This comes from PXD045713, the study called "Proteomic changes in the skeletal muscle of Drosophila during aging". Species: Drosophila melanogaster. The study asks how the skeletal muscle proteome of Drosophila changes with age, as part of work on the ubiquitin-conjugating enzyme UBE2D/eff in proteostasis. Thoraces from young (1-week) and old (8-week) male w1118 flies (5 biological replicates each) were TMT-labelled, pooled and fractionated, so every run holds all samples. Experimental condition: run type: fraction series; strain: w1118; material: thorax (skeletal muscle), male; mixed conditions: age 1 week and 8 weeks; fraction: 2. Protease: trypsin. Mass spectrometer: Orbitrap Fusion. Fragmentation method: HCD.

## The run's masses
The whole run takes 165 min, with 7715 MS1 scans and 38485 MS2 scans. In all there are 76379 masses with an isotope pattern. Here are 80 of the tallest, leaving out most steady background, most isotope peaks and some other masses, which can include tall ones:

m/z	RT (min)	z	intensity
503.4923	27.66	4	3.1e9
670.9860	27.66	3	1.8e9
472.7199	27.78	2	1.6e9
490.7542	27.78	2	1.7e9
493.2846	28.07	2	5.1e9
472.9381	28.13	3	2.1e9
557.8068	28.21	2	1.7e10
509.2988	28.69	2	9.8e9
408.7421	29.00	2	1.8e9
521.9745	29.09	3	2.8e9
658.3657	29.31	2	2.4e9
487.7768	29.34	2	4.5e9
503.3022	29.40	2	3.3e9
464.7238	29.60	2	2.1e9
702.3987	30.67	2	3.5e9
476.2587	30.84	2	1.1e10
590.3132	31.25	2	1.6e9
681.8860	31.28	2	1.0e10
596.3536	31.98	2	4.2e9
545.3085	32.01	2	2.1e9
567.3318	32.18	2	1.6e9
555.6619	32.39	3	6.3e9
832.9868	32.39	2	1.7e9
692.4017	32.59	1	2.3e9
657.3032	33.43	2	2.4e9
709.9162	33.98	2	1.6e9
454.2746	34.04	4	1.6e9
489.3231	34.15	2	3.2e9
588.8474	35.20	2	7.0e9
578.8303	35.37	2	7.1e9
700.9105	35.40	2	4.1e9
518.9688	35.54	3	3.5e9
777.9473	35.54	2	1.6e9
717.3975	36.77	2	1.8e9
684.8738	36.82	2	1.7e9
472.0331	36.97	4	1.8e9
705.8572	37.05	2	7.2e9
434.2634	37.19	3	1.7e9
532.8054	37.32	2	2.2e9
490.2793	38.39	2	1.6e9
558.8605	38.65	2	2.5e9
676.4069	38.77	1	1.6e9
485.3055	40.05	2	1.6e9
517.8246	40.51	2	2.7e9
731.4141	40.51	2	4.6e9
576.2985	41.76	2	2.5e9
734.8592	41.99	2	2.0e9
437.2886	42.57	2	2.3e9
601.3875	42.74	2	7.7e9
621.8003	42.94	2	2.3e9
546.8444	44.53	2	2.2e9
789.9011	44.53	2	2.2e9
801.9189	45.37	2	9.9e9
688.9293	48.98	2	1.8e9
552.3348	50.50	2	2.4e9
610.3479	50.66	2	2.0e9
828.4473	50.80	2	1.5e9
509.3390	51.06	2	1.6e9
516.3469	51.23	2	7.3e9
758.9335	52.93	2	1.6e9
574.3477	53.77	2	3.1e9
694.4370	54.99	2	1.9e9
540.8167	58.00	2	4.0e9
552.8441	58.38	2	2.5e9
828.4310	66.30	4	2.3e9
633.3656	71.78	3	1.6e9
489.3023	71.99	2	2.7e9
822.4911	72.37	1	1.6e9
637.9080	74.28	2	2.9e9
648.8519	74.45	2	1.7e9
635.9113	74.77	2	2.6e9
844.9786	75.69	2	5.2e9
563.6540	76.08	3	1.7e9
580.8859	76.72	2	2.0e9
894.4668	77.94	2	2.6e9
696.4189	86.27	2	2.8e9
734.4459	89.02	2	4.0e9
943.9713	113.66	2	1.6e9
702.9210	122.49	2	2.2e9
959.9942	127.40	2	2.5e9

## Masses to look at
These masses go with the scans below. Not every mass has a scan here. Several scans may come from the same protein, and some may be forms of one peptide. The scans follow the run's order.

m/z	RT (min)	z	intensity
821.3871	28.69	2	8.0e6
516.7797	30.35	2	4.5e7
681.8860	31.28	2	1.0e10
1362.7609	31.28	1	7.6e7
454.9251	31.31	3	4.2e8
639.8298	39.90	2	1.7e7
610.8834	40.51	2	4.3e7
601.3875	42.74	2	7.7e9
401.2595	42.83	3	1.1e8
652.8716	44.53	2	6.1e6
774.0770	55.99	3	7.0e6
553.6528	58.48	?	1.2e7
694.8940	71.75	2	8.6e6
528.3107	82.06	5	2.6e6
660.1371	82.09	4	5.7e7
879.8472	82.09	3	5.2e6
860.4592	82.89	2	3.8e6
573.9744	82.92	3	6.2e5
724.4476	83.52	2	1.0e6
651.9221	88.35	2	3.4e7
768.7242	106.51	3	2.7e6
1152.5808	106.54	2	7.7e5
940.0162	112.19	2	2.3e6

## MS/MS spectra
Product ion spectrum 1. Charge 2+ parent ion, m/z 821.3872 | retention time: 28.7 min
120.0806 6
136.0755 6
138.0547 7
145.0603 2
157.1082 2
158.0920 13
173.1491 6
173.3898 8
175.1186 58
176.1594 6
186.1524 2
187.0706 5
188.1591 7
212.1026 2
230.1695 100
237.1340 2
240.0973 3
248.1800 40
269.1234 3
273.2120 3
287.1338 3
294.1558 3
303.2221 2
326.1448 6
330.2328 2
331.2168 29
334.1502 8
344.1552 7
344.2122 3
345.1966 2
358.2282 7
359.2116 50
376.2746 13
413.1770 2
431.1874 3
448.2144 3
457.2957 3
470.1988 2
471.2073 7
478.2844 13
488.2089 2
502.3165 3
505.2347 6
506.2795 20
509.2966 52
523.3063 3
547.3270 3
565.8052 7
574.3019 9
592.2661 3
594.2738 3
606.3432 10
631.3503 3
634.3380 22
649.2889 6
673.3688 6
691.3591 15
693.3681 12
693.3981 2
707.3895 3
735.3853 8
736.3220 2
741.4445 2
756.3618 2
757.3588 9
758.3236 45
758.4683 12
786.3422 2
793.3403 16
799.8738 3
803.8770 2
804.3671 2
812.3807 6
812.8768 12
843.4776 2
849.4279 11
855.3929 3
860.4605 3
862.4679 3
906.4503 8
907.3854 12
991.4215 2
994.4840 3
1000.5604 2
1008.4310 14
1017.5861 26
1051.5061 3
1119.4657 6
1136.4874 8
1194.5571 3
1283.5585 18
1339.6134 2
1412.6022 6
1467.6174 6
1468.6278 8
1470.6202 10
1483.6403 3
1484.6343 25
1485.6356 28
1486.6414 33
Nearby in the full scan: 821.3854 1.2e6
Likeliest peptide: [TMT6plex]-EFQTNGSGSGSGER [0.99]
Source protein: Rab11 interacting protein, isoform A (Rip11, Q9VWS3)
What each peak is:
ion	m/z
immonium F	120.08
y1-18	157.11
y1-17	158.09
y1	175.12
intact tag	230.17
y2-17	287.13
a1	331.22
y3-17	344.16
b1	359.21
y4-17	431.19
y4	448.21
a2	478.28
y5-17	488.21
y5	505.23
b2	506.28
y6	592.27
a3	606.34
b3	634.34
y7	649.29
a4	707.39
b4	735.39
y8	736.32
y9	793.34
p-18^2	812.38
p-17^2	812.88
b5	849.43
b6	906.45
y10	907.39
y11	1008.43
y12-17	1119.47
y12	1136.49
b10	1194.56
y13	1283.56

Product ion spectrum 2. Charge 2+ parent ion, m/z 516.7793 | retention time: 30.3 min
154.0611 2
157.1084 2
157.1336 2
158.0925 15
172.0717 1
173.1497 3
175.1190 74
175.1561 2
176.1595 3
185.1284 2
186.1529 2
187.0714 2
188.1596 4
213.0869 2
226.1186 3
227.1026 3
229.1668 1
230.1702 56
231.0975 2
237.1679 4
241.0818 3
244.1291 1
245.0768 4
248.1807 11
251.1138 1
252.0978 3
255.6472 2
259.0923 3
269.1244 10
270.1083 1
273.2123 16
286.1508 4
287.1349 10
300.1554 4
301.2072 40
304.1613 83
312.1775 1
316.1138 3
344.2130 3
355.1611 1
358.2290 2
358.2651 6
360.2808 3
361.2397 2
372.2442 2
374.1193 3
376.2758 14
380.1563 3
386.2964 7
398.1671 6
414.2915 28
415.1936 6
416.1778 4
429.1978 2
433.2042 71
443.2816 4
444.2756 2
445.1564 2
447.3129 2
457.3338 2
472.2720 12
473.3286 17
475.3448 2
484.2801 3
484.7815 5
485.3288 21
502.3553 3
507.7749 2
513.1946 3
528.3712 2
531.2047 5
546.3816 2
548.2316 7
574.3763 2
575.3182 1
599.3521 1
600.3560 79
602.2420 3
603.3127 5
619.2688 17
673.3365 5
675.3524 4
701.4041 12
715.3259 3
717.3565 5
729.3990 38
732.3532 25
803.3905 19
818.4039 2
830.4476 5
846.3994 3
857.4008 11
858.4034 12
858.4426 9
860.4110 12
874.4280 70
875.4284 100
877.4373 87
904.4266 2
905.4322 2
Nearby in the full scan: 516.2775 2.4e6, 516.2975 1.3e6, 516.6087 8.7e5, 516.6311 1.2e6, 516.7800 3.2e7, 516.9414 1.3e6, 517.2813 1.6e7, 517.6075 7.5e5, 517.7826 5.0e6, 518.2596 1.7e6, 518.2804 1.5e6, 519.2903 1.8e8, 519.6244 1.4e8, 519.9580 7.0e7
Likeliest peptide: [TMT6plex]-ALADEER [0.99]
Source protein: Tropomyosin-1, isoforms 9A/A/B (Tm1, P06754)
What each peak is:
ion	m/z
y1-18	157.11
int LA-28	157.13
y1-17	158.09
y1	175.12
int LA	185.13
int AD	187.07
intact tag	230.17
int EE-28	231.10
int EE-18	241.08
int DE	245.08
int EE	259.09
a1	273.21
y2-18	286.15
y2-17	287.13
int LAD	300.16
b1	301.21
y2	304.16
int ADE	316.11
int DEE	374.12
a2	386.30
b2	414.29
y3-18	415.19
y3-17	416.18
int LADE	429.20
y3	433.20
int ADEE	445.16
a3	457.33
b3	485.33
p-18^2	507.77
y4-17	531.20
y4	548.23
b4	600.36
y5-17	602.24
y5	619.27
a5	701.40
y6-17	715.33
b5	729.40
y6	732.35
a6	830.45
b6	858.44

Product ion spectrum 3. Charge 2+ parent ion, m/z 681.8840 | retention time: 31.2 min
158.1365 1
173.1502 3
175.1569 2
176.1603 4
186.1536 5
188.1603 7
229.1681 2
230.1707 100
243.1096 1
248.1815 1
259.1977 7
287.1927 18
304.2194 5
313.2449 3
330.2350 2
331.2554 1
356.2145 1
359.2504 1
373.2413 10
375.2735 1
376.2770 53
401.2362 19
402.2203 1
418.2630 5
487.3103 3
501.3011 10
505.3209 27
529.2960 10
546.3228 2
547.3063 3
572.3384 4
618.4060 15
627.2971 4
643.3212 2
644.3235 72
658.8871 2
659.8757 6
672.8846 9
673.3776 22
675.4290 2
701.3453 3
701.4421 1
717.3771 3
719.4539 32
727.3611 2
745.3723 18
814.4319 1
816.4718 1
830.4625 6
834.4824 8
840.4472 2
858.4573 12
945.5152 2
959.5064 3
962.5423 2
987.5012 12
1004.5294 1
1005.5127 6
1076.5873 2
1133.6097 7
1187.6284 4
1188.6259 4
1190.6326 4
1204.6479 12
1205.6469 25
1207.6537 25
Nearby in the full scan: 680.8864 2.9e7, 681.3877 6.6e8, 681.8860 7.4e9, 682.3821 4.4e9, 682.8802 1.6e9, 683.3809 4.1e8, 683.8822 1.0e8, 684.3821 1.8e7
Likeliest peptide: [TMT6plex]-GNQDTIEK[TMT6plex] [0.99]
Source protein: Malate dehydrogenase, mitochondrial (Mdh2, Q9VEB1)
What each peak is:
ion	m/z
intact tag	230.17
int NQ	243.11
a1	259.20
b1	287.19
y1-17	359.25
a2	373.24
y1	376.28
b2	401.24
y2-18	487.31
a3	501.30
y2	505.32
b3	529.30
y3	618.41
b4-17	627.30
b4	644.32
p-18^2	672.88
p-17^2	673.38
y4-18	701.44
a5	717.38
y4	719.45
b5-18	727.36
b5	745.37
y5-18	816.47
a6	830.46
y5	834.48
b6-18	840.45
b6	858.46
y6-17	945.52
a7	959.51
y6	962.54
b7	987.50
y7	1076.59

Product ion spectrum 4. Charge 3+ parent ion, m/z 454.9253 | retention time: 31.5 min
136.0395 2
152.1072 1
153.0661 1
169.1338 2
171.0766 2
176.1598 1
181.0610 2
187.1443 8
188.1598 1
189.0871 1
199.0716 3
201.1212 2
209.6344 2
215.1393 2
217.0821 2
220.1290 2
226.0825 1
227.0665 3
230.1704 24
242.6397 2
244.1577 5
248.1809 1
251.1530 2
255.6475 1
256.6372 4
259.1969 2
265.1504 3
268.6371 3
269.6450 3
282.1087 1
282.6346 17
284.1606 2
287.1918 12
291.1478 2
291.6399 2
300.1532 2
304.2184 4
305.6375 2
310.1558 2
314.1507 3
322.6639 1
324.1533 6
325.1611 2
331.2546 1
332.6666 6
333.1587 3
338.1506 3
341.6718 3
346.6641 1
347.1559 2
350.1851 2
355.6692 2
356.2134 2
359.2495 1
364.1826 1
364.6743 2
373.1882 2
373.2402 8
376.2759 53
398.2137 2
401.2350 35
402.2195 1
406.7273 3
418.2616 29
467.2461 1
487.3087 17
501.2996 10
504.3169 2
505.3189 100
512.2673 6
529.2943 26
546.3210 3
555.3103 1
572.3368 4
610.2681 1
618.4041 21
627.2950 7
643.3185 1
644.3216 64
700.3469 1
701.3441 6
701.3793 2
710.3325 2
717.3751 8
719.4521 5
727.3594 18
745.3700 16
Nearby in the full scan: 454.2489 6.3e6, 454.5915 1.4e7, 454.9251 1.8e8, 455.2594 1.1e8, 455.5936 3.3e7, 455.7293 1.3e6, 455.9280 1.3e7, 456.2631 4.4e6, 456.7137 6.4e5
Same neutral mass as scan 3, in a different charge state and at about the same time. Shared peaks include that scan's b2, b3, b4, b5, y1, y2, y3 and y4.
Likeliest peptide: [TMT6plex]-GNQDTIEK[TMT6plex] [0.99]
Source protein: Malate dehydrogenase, mitochondrial (Mdh2, Q9VEB1)
What each peak is:
ion	m/z
int TI-28	187.14
int DT-28	189.09
int DT-18	199.07
int TI	215.14
int DT	217.08
intact tag	230.17
y2-18^2	244.16
a1	259.20
b1	287.19
y1-17	359.25
a2	373.24
y1	376.28
b2	401.24
y2-18	487.31
a3	501.30
y2	505.32
b3-17	512.27
b3	529.29
y3	618.40
b4-17	627.30
b4	644.32
a5	717.38
y4	719.45
b5-18	727.36
b5	745.37

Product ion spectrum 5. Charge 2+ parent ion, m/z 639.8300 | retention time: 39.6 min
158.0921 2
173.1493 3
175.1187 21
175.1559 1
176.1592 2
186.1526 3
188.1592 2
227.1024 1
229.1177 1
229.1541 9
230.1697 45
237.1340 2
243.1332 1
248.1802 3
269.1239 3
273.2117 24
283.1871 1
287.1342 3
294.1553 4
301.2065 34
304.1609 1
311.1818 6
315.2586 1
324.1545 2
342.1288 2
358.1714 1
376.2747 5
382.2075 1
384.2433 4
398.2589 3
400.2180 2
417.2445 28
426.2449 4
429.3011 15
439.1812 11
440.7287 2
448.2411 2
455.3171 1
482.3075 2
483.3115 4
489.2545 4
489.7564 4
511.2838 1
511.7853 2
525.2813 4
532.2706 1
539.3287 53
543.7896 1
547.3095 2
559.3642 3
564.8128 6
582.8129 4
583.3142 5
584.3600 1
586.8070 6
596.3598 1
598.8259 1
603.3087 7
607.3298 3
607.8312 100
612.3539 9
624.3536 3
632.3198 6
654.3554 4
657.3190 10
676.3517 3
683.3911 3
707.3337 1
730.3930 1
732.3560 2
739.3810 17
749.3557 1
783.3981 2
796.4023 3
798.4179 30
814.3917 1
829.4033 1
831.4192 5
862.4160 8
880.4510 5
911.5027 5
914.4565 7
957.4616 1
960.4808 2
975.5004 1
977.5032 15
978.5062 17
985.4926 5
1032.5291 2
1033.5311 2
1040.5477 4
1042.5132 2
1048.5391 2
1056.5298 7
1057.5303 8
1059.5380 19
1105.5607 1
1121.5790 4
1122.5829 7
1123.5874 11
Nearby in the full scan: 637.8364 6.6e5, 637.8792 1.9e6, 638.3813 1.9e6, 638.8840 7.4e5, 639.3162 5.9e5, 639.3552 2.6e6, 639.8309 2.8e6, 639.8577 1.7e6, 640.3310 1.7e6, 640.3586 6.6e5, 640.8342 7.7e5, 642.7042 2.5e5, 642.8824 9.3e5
Likeliest peptide: [TMT6plex]-AM[Oxidation]VEADLER [0.99]
Source protein: Tropomyosin-1, isoforms 9A/A/B (Tm1, P06754)
What each peak is:
ion	m/z
y1-17	158.09
y1	175.12
intact tag	230.17
a1	273.21
y2-17	287.13
b1	301.21
y2	304.16
b2-64	384.24
y3-17	400.22
y3	417.24
b2	448.24
b3-64	483.31
y4	532.27
b3	547.31
y5	603.31
p-64^2	607.83
b4-64	612.35
b4	676.35
b5-64	683.39
y6	732.36
b6-64	798.42
y7-17	814.39
y7	831.42
b6	862.42
b7-64	911.50
y8-64	914.46
b7	975.50
b8-64	1040.55

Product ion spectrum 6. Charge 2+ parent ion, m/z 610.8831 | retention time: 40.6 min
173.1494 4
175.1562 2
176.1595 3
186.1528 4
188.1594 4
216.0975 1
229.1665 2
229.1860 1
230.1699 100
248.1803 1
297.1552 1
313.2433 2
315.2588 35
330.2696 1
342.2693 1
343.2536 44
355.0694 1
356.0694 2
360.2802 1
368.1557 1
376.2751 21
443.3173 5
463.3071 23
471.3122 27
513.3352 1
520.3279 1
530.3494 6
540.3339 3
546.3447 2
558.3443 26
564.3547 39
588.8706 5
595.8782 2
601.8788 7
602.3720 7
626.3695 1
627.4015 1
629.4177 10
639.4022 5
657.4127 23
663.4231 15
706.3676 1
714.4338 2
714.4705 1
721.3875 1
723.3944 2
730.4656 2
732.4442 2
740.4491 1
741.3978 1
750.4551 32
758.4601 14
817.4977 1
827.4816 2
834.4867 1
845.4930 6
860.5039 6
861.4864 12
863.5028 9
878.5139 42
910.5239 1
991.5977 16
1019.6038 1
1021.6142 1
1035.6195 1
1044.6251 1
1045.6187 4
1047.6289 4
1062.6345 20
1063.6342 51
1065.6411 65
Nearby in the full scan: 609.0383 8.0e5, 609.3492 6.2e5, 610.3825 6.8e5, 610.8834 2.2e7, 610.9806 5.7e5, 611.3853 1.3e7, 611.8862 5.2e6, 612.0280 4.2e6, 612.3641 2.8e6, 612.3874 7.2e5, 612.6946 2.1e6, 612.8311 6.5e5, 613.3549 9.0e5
Likeliest peptide: [TMT6plex]-LAGSLSSK[TMT6plex] [0.55] / other [0.45]
Source protein: Rab11 interacting protein, isoform A (Rip11, Q9VWS3), if the peptide is right
What each peak is:
ion	m/z
int AGS	216.10
intact tag	230.17
a1	315.26
b1	343.25
y1	376.28
a3	443.32
y2	463.31
b3	471.31
a4	530.35
b4-18	540.33
b4	558.34
p-18^2	601.88
p-17^2	602.37
y4	663.42
a6	730.47
y5-18	732.44
b6-18	740.45
y5	750.46
b6	758.46
a7	817.50
b7-18	827.48
b7	845.49
y7-18	860.50
y7-17	861.49
y7	878.51

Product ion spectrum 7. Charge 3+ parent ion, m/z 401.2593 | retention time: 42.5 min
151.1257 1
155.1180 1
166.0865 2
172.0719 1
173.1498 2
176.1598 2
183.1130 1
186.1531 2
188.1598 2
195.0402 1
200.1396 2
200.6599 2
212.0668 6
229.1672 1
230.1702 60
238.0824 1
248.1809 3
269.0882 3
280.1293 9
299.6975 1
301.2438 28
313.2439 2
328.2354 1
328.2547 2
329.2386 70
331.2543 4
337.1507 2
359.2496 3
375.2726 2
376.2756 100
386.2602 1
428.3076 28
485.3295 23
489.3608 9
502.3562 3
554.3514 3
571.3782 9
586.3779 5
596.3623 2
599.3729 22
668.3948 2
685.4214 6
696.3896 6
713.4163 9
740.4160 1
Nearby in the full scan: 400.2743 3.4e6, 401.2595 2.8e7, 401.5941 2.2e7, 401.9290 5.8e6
Likeliest peptide: [TMT6plex]-VVGNNLK[TMT6plex] [0.99]
Source protein: Tropomyosin-1, isoforms 9A/A/B (Tm1, P06754)
What each peak is:
ion	m/z
int GN	172.07
intact tag	230.17
a1	301.24
b1	329.24
y1-17	359.25
y1	376.28
b2	428.31
b3	485.33
y2	489.36
a4	571.38
y3-17	586.38
b4	599.37
a5	685.42
b5-17	696.39
b5	713.42

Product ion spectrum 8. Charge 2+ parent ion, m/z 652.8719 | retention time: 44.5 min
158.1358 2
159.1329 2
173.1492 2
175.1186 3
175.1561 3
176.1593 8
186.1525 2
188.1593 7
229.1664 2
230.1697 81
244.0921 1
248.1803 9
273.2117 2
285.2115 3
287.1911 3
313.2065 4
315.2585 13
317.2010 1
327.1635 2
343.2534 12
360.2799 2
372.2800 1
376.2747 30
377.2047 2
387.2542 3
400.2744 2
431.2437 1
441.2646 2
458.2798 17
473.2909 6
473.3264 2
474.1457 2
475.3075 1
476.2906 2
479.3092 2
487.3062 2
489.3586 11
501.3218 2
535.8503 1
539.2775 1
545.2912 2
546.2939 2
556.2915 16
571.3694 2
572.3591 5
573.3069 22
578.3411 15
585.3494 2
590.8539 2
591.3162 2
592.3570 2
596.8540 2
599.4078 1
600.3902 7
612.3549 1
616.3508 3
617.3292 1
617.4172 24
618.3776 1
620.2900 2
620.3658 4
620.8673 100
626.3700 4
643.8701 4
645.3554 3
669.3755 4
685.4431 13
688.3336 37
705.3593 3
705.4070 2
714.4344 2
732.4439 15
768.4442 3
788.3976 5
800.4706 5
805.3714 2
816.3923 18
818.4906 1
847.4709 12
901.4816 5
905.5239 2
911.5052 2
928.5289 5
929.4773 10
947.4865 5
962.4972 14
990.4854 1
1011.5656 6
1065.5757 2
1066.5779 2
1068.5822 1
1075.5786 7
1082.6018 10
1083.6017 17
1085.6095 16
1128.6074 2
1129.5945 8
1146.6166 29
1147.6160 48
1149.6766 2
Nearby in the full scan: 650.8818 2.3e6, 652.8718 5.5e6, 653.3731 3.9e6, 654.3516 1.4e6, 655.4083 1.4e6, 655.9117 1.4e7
Likeliest peptide: [TMT6plex]-IDDDQLK[TMT6plex] [0.90]
Source protein: ATP-dependent DNA helicase 2 subunit 1 (Irbp, Q23976)
What each peak is:
ion	m/z
intact tag	230.17
a1	315.26
b1	343.25
y1	376.27
b2	458.28
int DDDQ	474.15
y2	489.36
b3	573.31
y3-18	599.41
y3-17	600.39
y3	617.42
p-18^2	643.87
b4	688.33
y4-18	714.43
y4	732.44
a5	788.40
b5	816.39
y5	847.47
a6	901.48
b6	929.48
y6	962.50

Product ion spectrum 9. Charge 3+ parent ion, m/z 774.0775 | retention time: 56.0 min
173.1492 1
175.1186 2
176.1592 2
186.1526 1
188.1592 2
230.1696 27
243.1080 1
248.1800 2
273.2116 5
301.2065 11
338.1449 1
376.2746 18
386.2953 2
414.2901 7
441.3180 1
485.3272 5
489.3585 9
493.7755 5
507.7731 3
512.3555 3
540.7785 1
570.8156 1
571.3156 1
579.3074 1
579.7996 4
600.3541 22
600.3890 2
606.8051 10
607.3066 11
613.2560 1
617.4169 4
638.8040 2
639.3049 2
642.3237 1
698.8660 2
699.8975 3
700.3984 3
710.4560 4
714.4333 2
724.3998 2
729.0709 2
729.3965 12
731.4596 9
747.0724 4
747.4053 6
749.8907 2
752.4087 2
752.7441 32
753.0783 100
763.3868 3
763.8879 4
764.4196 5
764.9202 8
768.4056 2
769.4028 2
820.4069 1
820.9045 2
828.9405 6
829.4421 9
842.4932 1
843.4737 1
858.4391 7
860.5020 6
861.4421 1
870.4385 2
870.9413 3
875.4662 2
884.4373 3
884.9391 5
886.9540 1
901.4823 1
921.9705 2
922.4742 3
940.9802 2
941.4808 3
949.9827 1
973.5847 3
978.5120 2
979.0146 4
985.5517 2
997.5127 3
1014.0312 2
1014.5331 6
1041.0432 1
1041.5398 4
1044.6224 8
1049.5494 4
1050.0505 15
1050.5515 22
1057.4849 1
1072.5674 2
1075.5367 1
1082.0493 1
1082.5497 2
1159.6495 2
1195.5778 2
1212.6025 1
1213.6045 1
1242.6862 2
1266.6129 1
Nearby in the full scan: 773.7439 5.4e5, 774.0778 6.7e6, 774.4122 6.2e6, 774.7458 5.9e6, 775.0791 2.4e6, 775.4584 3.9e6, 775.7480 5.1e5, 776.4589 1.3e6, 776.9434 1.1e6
Compared with scan 2, this peptide measures about 1287.67 Da heavier. Shared peaks include that scan's b1, b2, b3, b4, b5 and b6.
Likeliest peptide: [TMT6plex]-ALADEERM[Oxidation]DALENQLK[TMT6plex] [0.99]
Source protein: Tropomyosin-1, isoforms 9A/A/B (Tm1, P06754)
What each peak is:
ion	m/z
intact tag	230.17
a1	273.21
b1	301.21
y1	376.27
a2	386.30
b2	414.29
b3	485.33
y2	489.36
b7^2	507.77
b4	600.35
y3-17	600.39
y3	617.42
b9^2	638.80
b9^2 M+1	639.30
y4-17	714.43
b5	729.40
y4	731.46
p-64^3	752.74
p-17^3	768.41
y5-18	842.49
y5-17	843.47
b6	858.44
y5	860.50
y6	973.58
b7-17	997.51
b7	1014.53
y7	1044.62
y8	1159.65
b9-64	1212.60
b9-64 M+1	1213.60
y9-64	1242.69

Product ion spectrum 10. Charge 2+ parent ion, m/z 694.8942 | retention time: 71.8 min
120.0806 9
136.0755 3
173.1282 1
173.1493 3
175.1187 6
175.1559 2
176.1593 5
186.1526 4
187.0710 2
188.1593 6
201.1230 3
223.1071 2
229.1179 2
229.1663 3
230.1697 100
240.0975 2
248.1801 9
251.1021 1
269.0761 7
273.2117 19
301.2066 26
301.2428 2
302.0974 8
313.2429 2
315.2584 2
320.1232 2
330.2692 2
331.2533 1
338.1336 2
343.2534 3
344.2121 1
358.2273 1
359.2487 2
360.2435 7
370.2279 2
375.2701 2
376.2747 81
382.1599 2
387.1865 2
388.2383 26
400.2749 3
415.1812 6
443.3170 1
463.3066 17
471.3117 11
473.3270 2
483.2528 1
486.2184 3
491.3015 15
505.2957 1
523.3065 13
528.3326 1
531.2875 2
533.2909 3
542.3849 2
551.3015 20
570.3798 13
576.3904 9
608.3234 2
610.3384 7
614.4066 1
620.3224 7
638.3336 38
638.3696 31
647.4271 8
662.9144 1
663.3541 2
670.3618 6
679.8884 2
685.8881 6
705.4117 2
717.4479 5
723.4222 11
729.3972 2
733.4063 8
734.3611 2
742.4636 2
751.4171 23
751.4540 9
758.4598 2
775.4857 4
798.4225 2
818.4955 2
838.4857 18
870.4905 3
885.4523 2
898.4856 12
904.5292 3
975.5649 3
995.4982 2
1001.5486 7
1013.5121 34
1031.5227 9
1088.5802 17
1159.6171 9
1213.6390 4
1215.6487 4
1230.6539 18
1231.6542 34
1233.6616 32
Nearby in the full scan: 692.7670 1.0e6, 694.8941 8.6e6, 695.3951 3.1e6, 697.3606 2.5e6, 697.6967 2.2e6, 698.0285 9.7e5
Likeliest peptide: [TMT6plex]-ASYSIFDK[TMT6plex] [0.99]
Source protein: Branchpoint-bridging protein (SF1, Q9VEJ1)
What each peak is:
ion	m/z
immonium F	120.08
immonium Y	136.08
int SI-28	173.13
int SI	201.12
int SY-28	223.11
intact tag	230.17
int SY	251.10
a1	273.21
b1	301.21
int SYS-18	320.12
int SYS	338.13
y1-17	359.25
a2	360.24
b2-18	370.23
y1	376.27
b2	388.24
y2	491.30
a3	523.31
b3-18	533.29
b3	551.30
a4	610.34
b4-18	620.32
b4	638.33
y3	638.37
p-18^2	685.89
a5	723.42
b5-18	733.41
b5	751.42
y4	751.45
y5	838.49
a6	870.49
b6	898.49
b7-18	995.50
y6	1001.55
b7	1013.51
y7	1088.58

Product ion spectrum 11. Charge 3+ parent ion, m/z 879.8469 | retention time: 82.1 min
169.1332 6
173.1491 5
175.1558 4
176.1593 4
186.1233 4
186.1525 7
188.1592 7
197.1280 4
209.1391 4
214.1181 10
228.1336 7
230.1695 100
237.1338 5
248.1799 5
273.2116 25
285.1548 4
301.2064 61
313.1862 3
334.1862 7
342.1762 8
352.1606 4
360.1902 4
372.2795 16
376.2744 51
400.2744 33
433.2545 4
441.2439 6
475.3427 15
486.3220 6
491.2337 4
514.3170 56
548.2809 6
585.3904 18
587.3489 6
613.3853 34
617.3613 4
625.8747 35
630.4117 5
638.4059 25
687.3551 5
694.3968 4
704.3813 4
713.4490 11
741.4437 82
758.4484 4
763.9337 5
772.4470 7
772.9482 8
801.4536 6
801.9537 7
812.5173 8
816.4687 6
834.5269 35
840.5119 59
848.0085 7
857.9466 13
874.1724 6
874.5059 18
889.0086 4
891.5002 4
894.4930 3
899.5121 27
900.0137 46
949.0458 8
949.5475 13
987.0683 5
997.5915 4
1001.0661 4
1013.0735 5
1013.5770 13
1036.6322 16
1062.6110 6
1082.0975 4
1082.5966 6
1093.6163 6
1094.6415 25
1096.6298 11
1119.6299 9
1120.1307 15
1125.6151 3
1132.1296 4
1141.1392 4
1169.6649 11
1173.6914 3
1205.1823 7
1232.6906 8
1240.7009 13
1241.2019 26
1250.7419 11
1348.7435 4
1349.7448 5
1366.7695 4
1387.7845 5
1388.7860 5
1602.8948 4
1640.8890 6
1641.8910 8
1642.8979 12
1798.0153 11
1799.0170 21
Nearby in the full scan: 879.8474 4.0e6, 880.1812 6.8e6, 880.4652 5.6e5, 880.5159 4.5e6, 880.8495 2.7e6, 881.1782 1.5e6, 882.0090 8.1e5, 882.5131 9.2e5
Likeliest peptide: [TMT6plex]-AVNVQVPVHVDRPYPVYVK[TMT6plex] [0.99]
Source protein: HL02234p (Vajk3, Q9V3Z9)
What each peak is:
ion	m/z
int VP-28	169.13
int VN-28	186.12
int VP	197.13
int VH-28	209.14
int VN	214.12
int VQ	228.13
intact tag	230.17
int VH	237.13
a1	273.21
b1	301.21
int VNV	313.19
int PVH	334.19
int NVQ	342.18
int HVD	352.16
int YPV	360.19
a2	372.28
y1	376.27
b2	400.27
int VPVH	433.25
int VNVQ	441.24
y2	475.34
a3	486.32
b3	514.32
int PVHVD	548.28
a4	585.39
b9^2	587.35
b4	613.39
y8-17^2	617.36
y8^2	625.87
y3	638.41
b11^2	694.40
int PVHVDR	704.38
a5	713.45
b5	741.44
b12-17^2	763.93
b12^2	772.45
b12^2 M+1	772.95
y11^2	801.45
y11^2 M+1	801.95
a6	812.52
y5	834.53
b6	840.51
p-17^3	874.17
p-17^3 M+1	874.51
y13^2	899.51
y13^2 M+1	900.01
y14^2	949.05
y14^2 M+1	949.55
y6	997.59
y15^2	1013.07
b8	1036.63
y16^2	1062.61
b17^2	1082.10
b17^2 M+1	1082.60
y7	1094.64
y17^2	1119.63
y17^2 M+1	1120.13
b9	1173.69
y8	1250.74
y9-17	1348.74
y9-17 M+1	1349.74
b11	1387.78
b11 M+1	1388.79
y13	1798.02
y13 M+1	1799.02

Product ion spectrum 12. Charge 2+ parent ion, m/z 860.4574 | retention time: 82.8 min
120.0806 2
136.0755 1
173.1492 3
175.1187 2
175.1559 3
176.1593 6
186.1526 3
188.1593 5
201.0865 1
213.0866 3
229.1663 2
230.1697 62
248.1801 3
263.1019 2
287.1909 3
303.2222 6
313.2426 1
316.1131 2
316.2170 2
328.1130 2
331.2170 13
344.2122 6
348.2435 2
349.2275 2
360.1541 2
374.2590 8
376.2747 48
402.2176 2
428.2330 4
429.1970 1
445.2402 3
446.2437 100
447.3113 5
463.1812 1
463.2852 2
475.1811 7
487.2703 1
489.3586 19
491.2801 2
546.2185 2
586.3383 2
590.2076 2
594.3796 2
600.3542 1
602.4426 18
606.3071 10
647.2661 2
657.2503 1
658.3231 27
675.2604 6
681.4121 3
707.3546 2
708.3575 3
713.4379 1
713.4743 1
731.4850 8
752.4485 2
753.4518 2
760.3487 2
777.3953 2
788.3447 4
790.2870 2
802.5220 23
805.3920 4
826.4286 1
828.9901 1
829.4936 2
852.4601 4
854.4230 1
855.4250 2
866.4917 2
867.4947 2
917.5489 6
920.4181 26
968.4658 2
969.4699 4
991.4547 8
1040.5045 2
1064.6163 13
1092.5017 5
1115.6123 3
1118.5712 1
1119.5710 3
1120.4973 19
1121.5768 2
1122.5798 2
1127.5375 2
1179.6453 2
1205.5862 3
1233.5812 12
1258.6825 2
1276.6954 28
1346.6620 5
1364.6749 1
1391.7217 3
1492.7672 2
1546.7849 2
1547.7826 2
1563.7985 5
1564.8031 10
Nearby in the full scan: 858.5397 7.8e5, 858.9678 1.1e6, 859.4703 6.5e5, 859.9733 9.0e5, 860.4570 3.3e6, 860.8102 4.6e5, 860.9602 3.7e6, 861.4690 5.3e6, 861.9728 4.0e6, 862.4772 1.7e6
Likeliest peptide: [TMT6plex]-NFDTFNASFAK[TMT6plex] [0.90]
Source protein: Rab11 interacting protein, isoform A (Rip11, Q9VWS3)
What each peak is:
ion	m/z
immonium F	120.08
intact tag	230.17
a1	316.22
b1	344.21
y1	376.27
y2	447.31
a2	463.29
b2	491.28
y3	594.38
b3	606.31
y4	681.41
b4	707.35
y5	752.45
a5	826.43
b5	854.42
y6	866.49
b6	968.47

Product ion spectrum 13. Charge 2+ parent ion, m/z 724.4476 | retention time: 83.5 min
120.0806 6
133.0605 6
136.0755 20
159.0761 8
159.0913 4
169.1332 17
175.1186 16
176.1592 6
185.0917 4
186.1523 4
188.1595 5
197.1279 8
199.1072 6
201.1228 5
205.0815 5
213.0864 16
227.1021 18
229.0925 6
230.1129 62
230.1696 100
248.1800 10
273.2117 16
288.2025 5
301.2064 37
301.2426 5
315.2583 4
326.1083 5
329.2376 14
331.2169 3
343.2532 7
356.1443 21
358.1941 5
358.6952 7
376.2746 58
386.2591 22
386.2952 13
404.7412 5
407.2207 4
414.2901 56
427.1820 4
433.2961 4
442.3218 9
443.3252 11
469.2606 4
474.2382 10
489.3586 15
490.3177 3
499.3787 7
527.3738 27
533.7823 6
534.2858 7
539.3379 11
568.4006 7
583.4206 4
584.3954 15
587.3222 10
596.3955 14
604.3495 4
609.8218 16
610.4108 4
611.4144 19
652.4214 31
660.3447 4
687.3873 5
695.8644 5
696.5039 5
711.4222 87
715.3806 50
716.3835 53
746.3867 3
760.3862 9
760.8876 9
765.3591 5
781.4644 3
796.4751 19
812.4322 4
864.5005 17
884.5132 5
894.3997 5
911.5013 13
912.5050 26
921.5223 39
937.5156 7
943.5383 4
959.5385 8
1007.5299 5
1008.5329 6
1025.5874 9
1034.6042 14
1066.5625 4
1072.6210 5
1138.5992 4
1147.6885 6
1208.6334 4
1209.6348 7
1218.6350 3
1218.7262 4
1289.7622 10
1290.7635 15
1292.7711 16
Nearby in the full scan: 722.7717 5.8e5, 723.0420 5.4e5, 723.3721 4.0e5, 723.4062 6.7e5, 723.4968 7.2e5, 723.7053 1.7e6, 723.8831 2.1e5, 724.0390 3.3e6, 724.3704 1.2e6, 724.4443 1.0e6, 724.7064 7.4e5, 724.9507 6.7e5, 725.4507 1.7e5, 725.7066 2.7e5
Likeliest peptide: [TMT6plex]-ALIGPDYIK[TMT6plex] [0.99]
Source protein: Ciz1 zinc finger protein, isoform A (Ciz1, Q9VT61)
What each peak is:
ion	m/z
immonium Y	136.08
intact tag	230.17
a1	273.21
b1	301.21
y1	376.27
a2	386.30
b2	414.29
y2	489.36
a3	499.38
b3	527.37
b4	584.40
y3	652.42
b6	796.48
y5	864.50
y6	921.52
b7	959.54
y7	1034.60
b8	1072.62
y8	1147.69

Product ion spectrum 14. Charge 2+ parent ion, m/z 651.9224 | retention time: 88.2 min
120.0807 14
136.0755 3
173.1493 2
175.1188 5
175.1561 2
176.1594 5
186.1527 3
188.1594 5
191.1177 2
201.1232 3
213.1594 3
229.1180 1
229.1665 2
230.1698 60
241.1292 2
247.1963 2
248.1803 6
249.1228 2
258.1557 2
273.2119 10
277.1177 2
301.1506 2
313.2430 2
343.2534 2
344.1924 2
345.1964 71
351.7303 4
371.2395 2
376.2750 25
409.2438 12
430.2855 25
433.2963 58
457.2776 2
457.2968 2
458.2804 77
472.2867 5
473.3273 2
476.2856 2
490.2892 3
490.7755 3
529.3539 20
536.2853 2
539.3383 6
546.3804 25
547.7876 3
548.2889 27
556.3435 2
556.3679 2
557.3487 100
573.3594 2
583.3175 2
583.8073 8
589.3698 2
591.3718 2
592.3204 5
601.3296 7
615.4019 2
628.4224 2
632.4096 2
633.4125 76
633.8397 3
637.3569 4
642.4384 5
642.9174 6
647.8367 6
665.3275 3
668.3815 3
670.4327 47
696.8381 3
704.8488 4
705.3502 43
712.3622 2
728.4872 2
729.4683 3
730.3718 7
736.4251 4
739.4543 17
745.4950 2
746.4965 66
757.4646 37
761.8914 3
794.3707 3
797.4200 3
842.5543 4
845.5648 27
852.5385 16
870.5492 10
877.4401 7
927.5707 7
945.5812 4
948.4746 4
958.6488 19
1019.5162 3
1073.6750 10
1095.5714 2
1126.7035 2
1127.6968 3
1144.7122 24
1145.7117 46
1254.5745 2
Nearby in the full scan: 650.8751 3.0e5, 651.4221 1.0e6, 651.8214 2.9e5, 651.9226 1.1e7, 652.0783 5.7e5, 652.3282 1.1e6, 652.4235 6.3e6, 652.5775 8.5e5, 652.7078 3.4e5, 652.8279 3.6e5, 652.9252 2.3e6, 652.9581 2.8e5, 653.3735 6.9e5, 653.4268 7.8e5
Likeliest peptide: [TMT6plex]-DLVISIGK[TMT6plex] [0.99]
Source protein: Nuclear migration protein nudC (nudC, Q9VVA6)
What each peak is:
ion	m/z
int IS	201.12
int LV	213.16
intact tag	230.17
b1	345.20
y1	376.28
a2	430.29
y2	433.30
b2	458.28
a3	529.35
b3-18	539.34
y3	546.38
b3	557.35
y4-18	615.40
y4	633.41
a4	642.44
p-18^2	642.92
b4	670.43
y5-18	728.49
y5-17	729.47
b5-18	739.45
y5	746.50
b5	757.46
a6	842.55
y6	845.56
b6-18	852.54
b6	870.55
b7	927.57
y7	958.65

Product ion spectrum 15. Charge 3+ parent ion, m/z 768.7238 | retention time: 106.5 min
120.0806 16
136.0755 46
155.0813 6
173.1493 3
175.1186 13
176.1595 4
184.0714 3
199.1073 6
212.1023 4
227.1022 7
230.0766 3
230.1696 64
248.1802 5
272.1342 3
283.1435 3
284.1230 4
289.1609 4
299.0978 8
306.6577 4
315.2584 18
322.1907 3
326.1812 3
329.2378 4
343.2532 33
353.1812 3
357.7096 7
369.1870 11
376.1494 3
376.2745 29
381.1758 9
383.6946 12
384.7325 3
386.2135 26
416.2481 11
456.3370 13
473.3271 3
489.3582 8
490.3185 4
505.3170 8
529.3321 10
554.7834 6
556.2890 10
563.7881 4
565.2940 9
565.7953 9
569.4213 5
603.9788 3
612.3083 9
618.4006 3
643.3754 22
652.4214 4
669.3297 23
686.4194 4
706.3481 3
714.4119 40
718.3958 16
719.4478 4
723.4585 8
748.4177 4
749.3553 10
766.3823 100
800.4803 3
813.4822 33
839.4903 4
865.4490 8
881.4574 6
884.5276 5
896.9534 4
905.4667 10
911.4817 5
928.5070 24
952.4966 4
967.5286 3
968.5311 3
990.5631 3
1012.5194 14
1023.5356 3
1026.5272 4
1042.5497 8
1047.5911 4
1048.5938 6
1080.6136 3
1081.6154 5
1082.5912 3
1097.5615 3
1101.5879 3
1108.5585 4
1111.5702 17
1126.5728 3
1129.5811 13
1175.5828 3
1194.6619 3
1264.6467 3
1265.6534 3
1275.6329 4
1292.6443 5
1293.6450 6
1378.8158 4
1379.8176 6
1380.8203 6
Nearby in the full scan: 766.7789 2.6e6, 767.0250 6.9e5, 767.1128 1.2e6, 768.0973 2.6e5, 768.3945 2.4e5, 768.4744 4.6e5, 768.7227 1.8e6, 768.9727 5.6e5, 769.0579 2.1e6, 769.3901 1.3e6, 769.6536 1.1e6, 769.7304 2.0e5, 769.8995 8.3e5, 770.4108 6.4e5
Likeliest peptide: [TMT6plex]-WLNAVDNSYFVPGPEPNR [0.99]
Source protein: FXNA-like protease (CG9416-PA, Q8MT48)
What each peak is:
ion	m/z
immonium F	120.08
immonium Y	136.08
int PG	155.08
y1	175.12
int PE-28	199.11
int PN	212.10
int PE	227.10
int DN	230.08
intact tag	230.17
y2-17	272.13
int GPE	284.12
y2	289.16
y5^2	306.66
y3-17	369.19
int PGPE	381.18
y7^2	383.69
y3	386.21
b1	416.25
b2	529.33
y5	612.31
b3	643.38
y6	669.33
a4	686.42
b4	714.41
y7-17	749.36
y7	766.38
b5	813.48
y8	865.45
b6-17	911.48
b6	928.51
y9	1012.52
b7	1042.55
a8	1101.59
b8-18	1111.57
b8	1129.58
y10	1175.58
a9	1264.65
a9 M+1	1265.65
b9	1292.64
b9 M+1	1293.65

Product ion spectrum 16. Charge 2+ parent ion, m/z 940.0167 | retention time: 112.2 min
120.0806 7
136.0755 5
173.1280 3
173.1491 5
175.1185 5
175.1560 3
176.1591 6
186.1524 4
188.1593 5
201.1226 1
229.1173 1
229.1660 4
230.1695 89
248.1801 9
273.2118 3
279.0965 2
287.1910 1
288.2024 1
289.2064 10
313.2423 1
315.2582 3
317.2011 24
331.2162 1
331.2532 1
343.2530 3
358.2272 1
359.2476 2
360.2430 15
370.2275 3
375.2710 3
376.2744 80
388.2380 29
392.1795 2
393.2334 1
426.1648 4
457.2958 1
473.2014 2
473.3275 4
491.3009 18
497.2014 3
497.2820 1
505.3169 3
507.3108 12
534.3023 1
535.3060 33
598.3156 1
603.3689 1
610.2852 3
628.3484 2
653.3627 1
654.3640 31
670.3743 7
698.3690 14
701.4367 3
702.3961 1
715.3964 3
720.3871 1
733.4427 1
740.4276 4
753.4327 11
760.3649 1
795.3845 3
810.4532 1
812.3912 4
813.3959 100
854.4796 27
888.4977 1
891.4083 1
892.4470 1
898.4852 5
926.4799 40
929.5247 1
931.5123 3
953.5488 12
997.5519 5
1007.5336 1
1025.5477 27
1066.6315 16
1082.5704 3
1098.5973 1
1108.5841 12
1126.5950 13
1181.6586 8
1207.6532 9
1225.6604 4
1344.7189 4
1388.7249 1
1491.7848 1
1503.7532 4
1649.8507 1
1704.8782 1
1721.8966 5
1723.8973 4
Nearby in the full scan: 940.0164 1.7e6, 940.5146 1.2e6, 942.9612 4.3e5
Likeliest peptide: [TMT6plex]-SAFYDLVTVYDK[TMT6plex] [0.99]
Source protein: Inositol-1-monophosphatase (CG17028-RA, H0RNG2)
What each peak is:
ion	m/z
immonium F	120.08
immonium Y	136.08
int VT-28	173.13
int VT	201.12
int DL	229.12
intact tag	230.17
int YD	279.10
a1	289.21
b1	317.20
y1-17	359.25
a2	360.24
b2-18	370.23
y1	376.27
b2	388.24
int YDL	392.18
int FYD	426.16
y2	491.30
int AFYD	497.20
a3	507.31
b3	535.31
y3	654.36
a4	670.37
b4	698.37
y4	753.43
b5-18	795.38
b5	813.40
y5	854.48
a6	898.49
b6	926.48
y6	953.55
a7	997.55
b7-18	1007.53
b7	1025.55
y7	1066.63
a8	1098.60
b8-18	1108.58
b8	1126.60
y8	1181.66
b9-18	1207.65
b9	1225.66
y9	1344.72
b10	1388.72
y10	1491.78
b11	1503.75

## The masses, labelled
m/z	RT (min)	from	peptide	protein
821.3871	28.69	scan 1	[TMT6plex]-EFQTNGSGSGSGER	Rip11
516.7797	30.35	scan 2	[TMT6plex]-ALADEER	Tm1
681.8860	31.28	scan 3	[TMT6plex]-GNQDTIEK[TMT6plex]	Mdh2
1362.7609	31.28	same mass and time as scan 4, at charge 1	[TMT6plex]-GNQDTIEK[TMT6plex]	Mdh2
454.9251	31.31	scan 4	[TMT6plex]-GNQDTIEK[TMT6plex]	Mdh2
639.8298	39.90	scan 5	[TMT6plex]-AM[Oxidation]VEADLER	Tm1
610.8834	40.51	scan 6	[TMT6plex]-LAGSLSSK[TMT6plex] (uncertain)	Rip11, if the peptide is right
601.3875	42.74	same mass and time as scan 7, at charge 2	[TMT6plex]-VVGNNLK[TMT6plex]	Tm1
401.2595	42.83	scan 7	[TMT6plex]-VVGNNLK[TMT6plex]	Tm1
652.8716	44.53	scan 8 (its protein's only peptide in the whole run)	[TMT6plex]-IDDDQLK[TMT6plex]	Irbp (rests on one peptide)
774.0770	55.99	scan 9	[TMT6plex]-ALADEERM[Oxidation]DALENQLK[TMT6plex]	Tm1
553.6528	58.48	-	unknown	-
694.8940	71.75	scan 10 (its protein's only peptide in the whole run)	[TMT6plex]-ASYSIFDK[TMT6plex]	SF1 (rests on one peptide)
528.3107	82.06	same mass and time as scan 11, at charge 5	[TMT6plex]-AVNVQVPVHVDRPYPVYVK[TMT6plex]	Vajk3
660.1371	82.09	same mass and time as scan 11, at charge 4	[TMT6plex]-AVNVQVPVHVDRPYPVYVK[TMT6plex]	Vajk3
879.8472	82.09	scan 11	[TMT6plex]-AVNVQVPVHVDRPYPVYVK[TMT6plex]	Vajk3
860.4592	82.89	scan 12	[TMT6plex]-NFDTFNASFAK[TMT6plex]	Rip11
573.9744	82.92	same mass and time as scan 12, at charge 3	[TMT6plex]-NFDTFNASFAK[TMT6plex]	Rip11
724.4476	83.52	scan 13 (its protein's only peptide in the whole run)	[TMT6plex]-ALIGPDYIK[TMT6plex]	Ciz1 (rests on one peptide)
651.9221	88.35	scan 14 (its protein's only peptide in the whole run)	[TMT6plex]-DLVISIGK[TMT6plex]	nudC (rests on one peptide)
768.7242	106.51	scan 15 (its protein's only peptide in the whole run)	[TMT6plex]-WLNAVDNSYFVPGPEPNR	FXNA-like protease (Q8MT48) (rests on one peptide)
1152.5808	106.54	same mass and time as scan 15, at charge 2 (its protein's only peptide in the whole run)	[TMT6plex]-WLNAVDNSYFVPGPEPNR	FXNA-like protease (Q8MT48) (rests on one peptide)
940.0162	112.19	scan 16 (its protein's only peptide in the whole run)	[TMT6plex]-SAFYDLVTVYDK[TMT6plex]	Inositol-1-monophosphatase (H0RNG2) (rests on one peptide)

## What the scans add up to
- Scans 1 and 12: 2 peptides of Rab11 interacting protein, isoform A (Rip11, Q9VWS3). These scans cover residues 498-508 and 682-695 of its 832 residues. Scan 6 may belong here too.
- Scans 2, 5, 7 and 9: 4 peptides of Tropomyosin-1, isoforms 9A/A/B (Tm1, P06754). These scans cover residues 188-203, 224-232 and 253-259 of its 339 residues.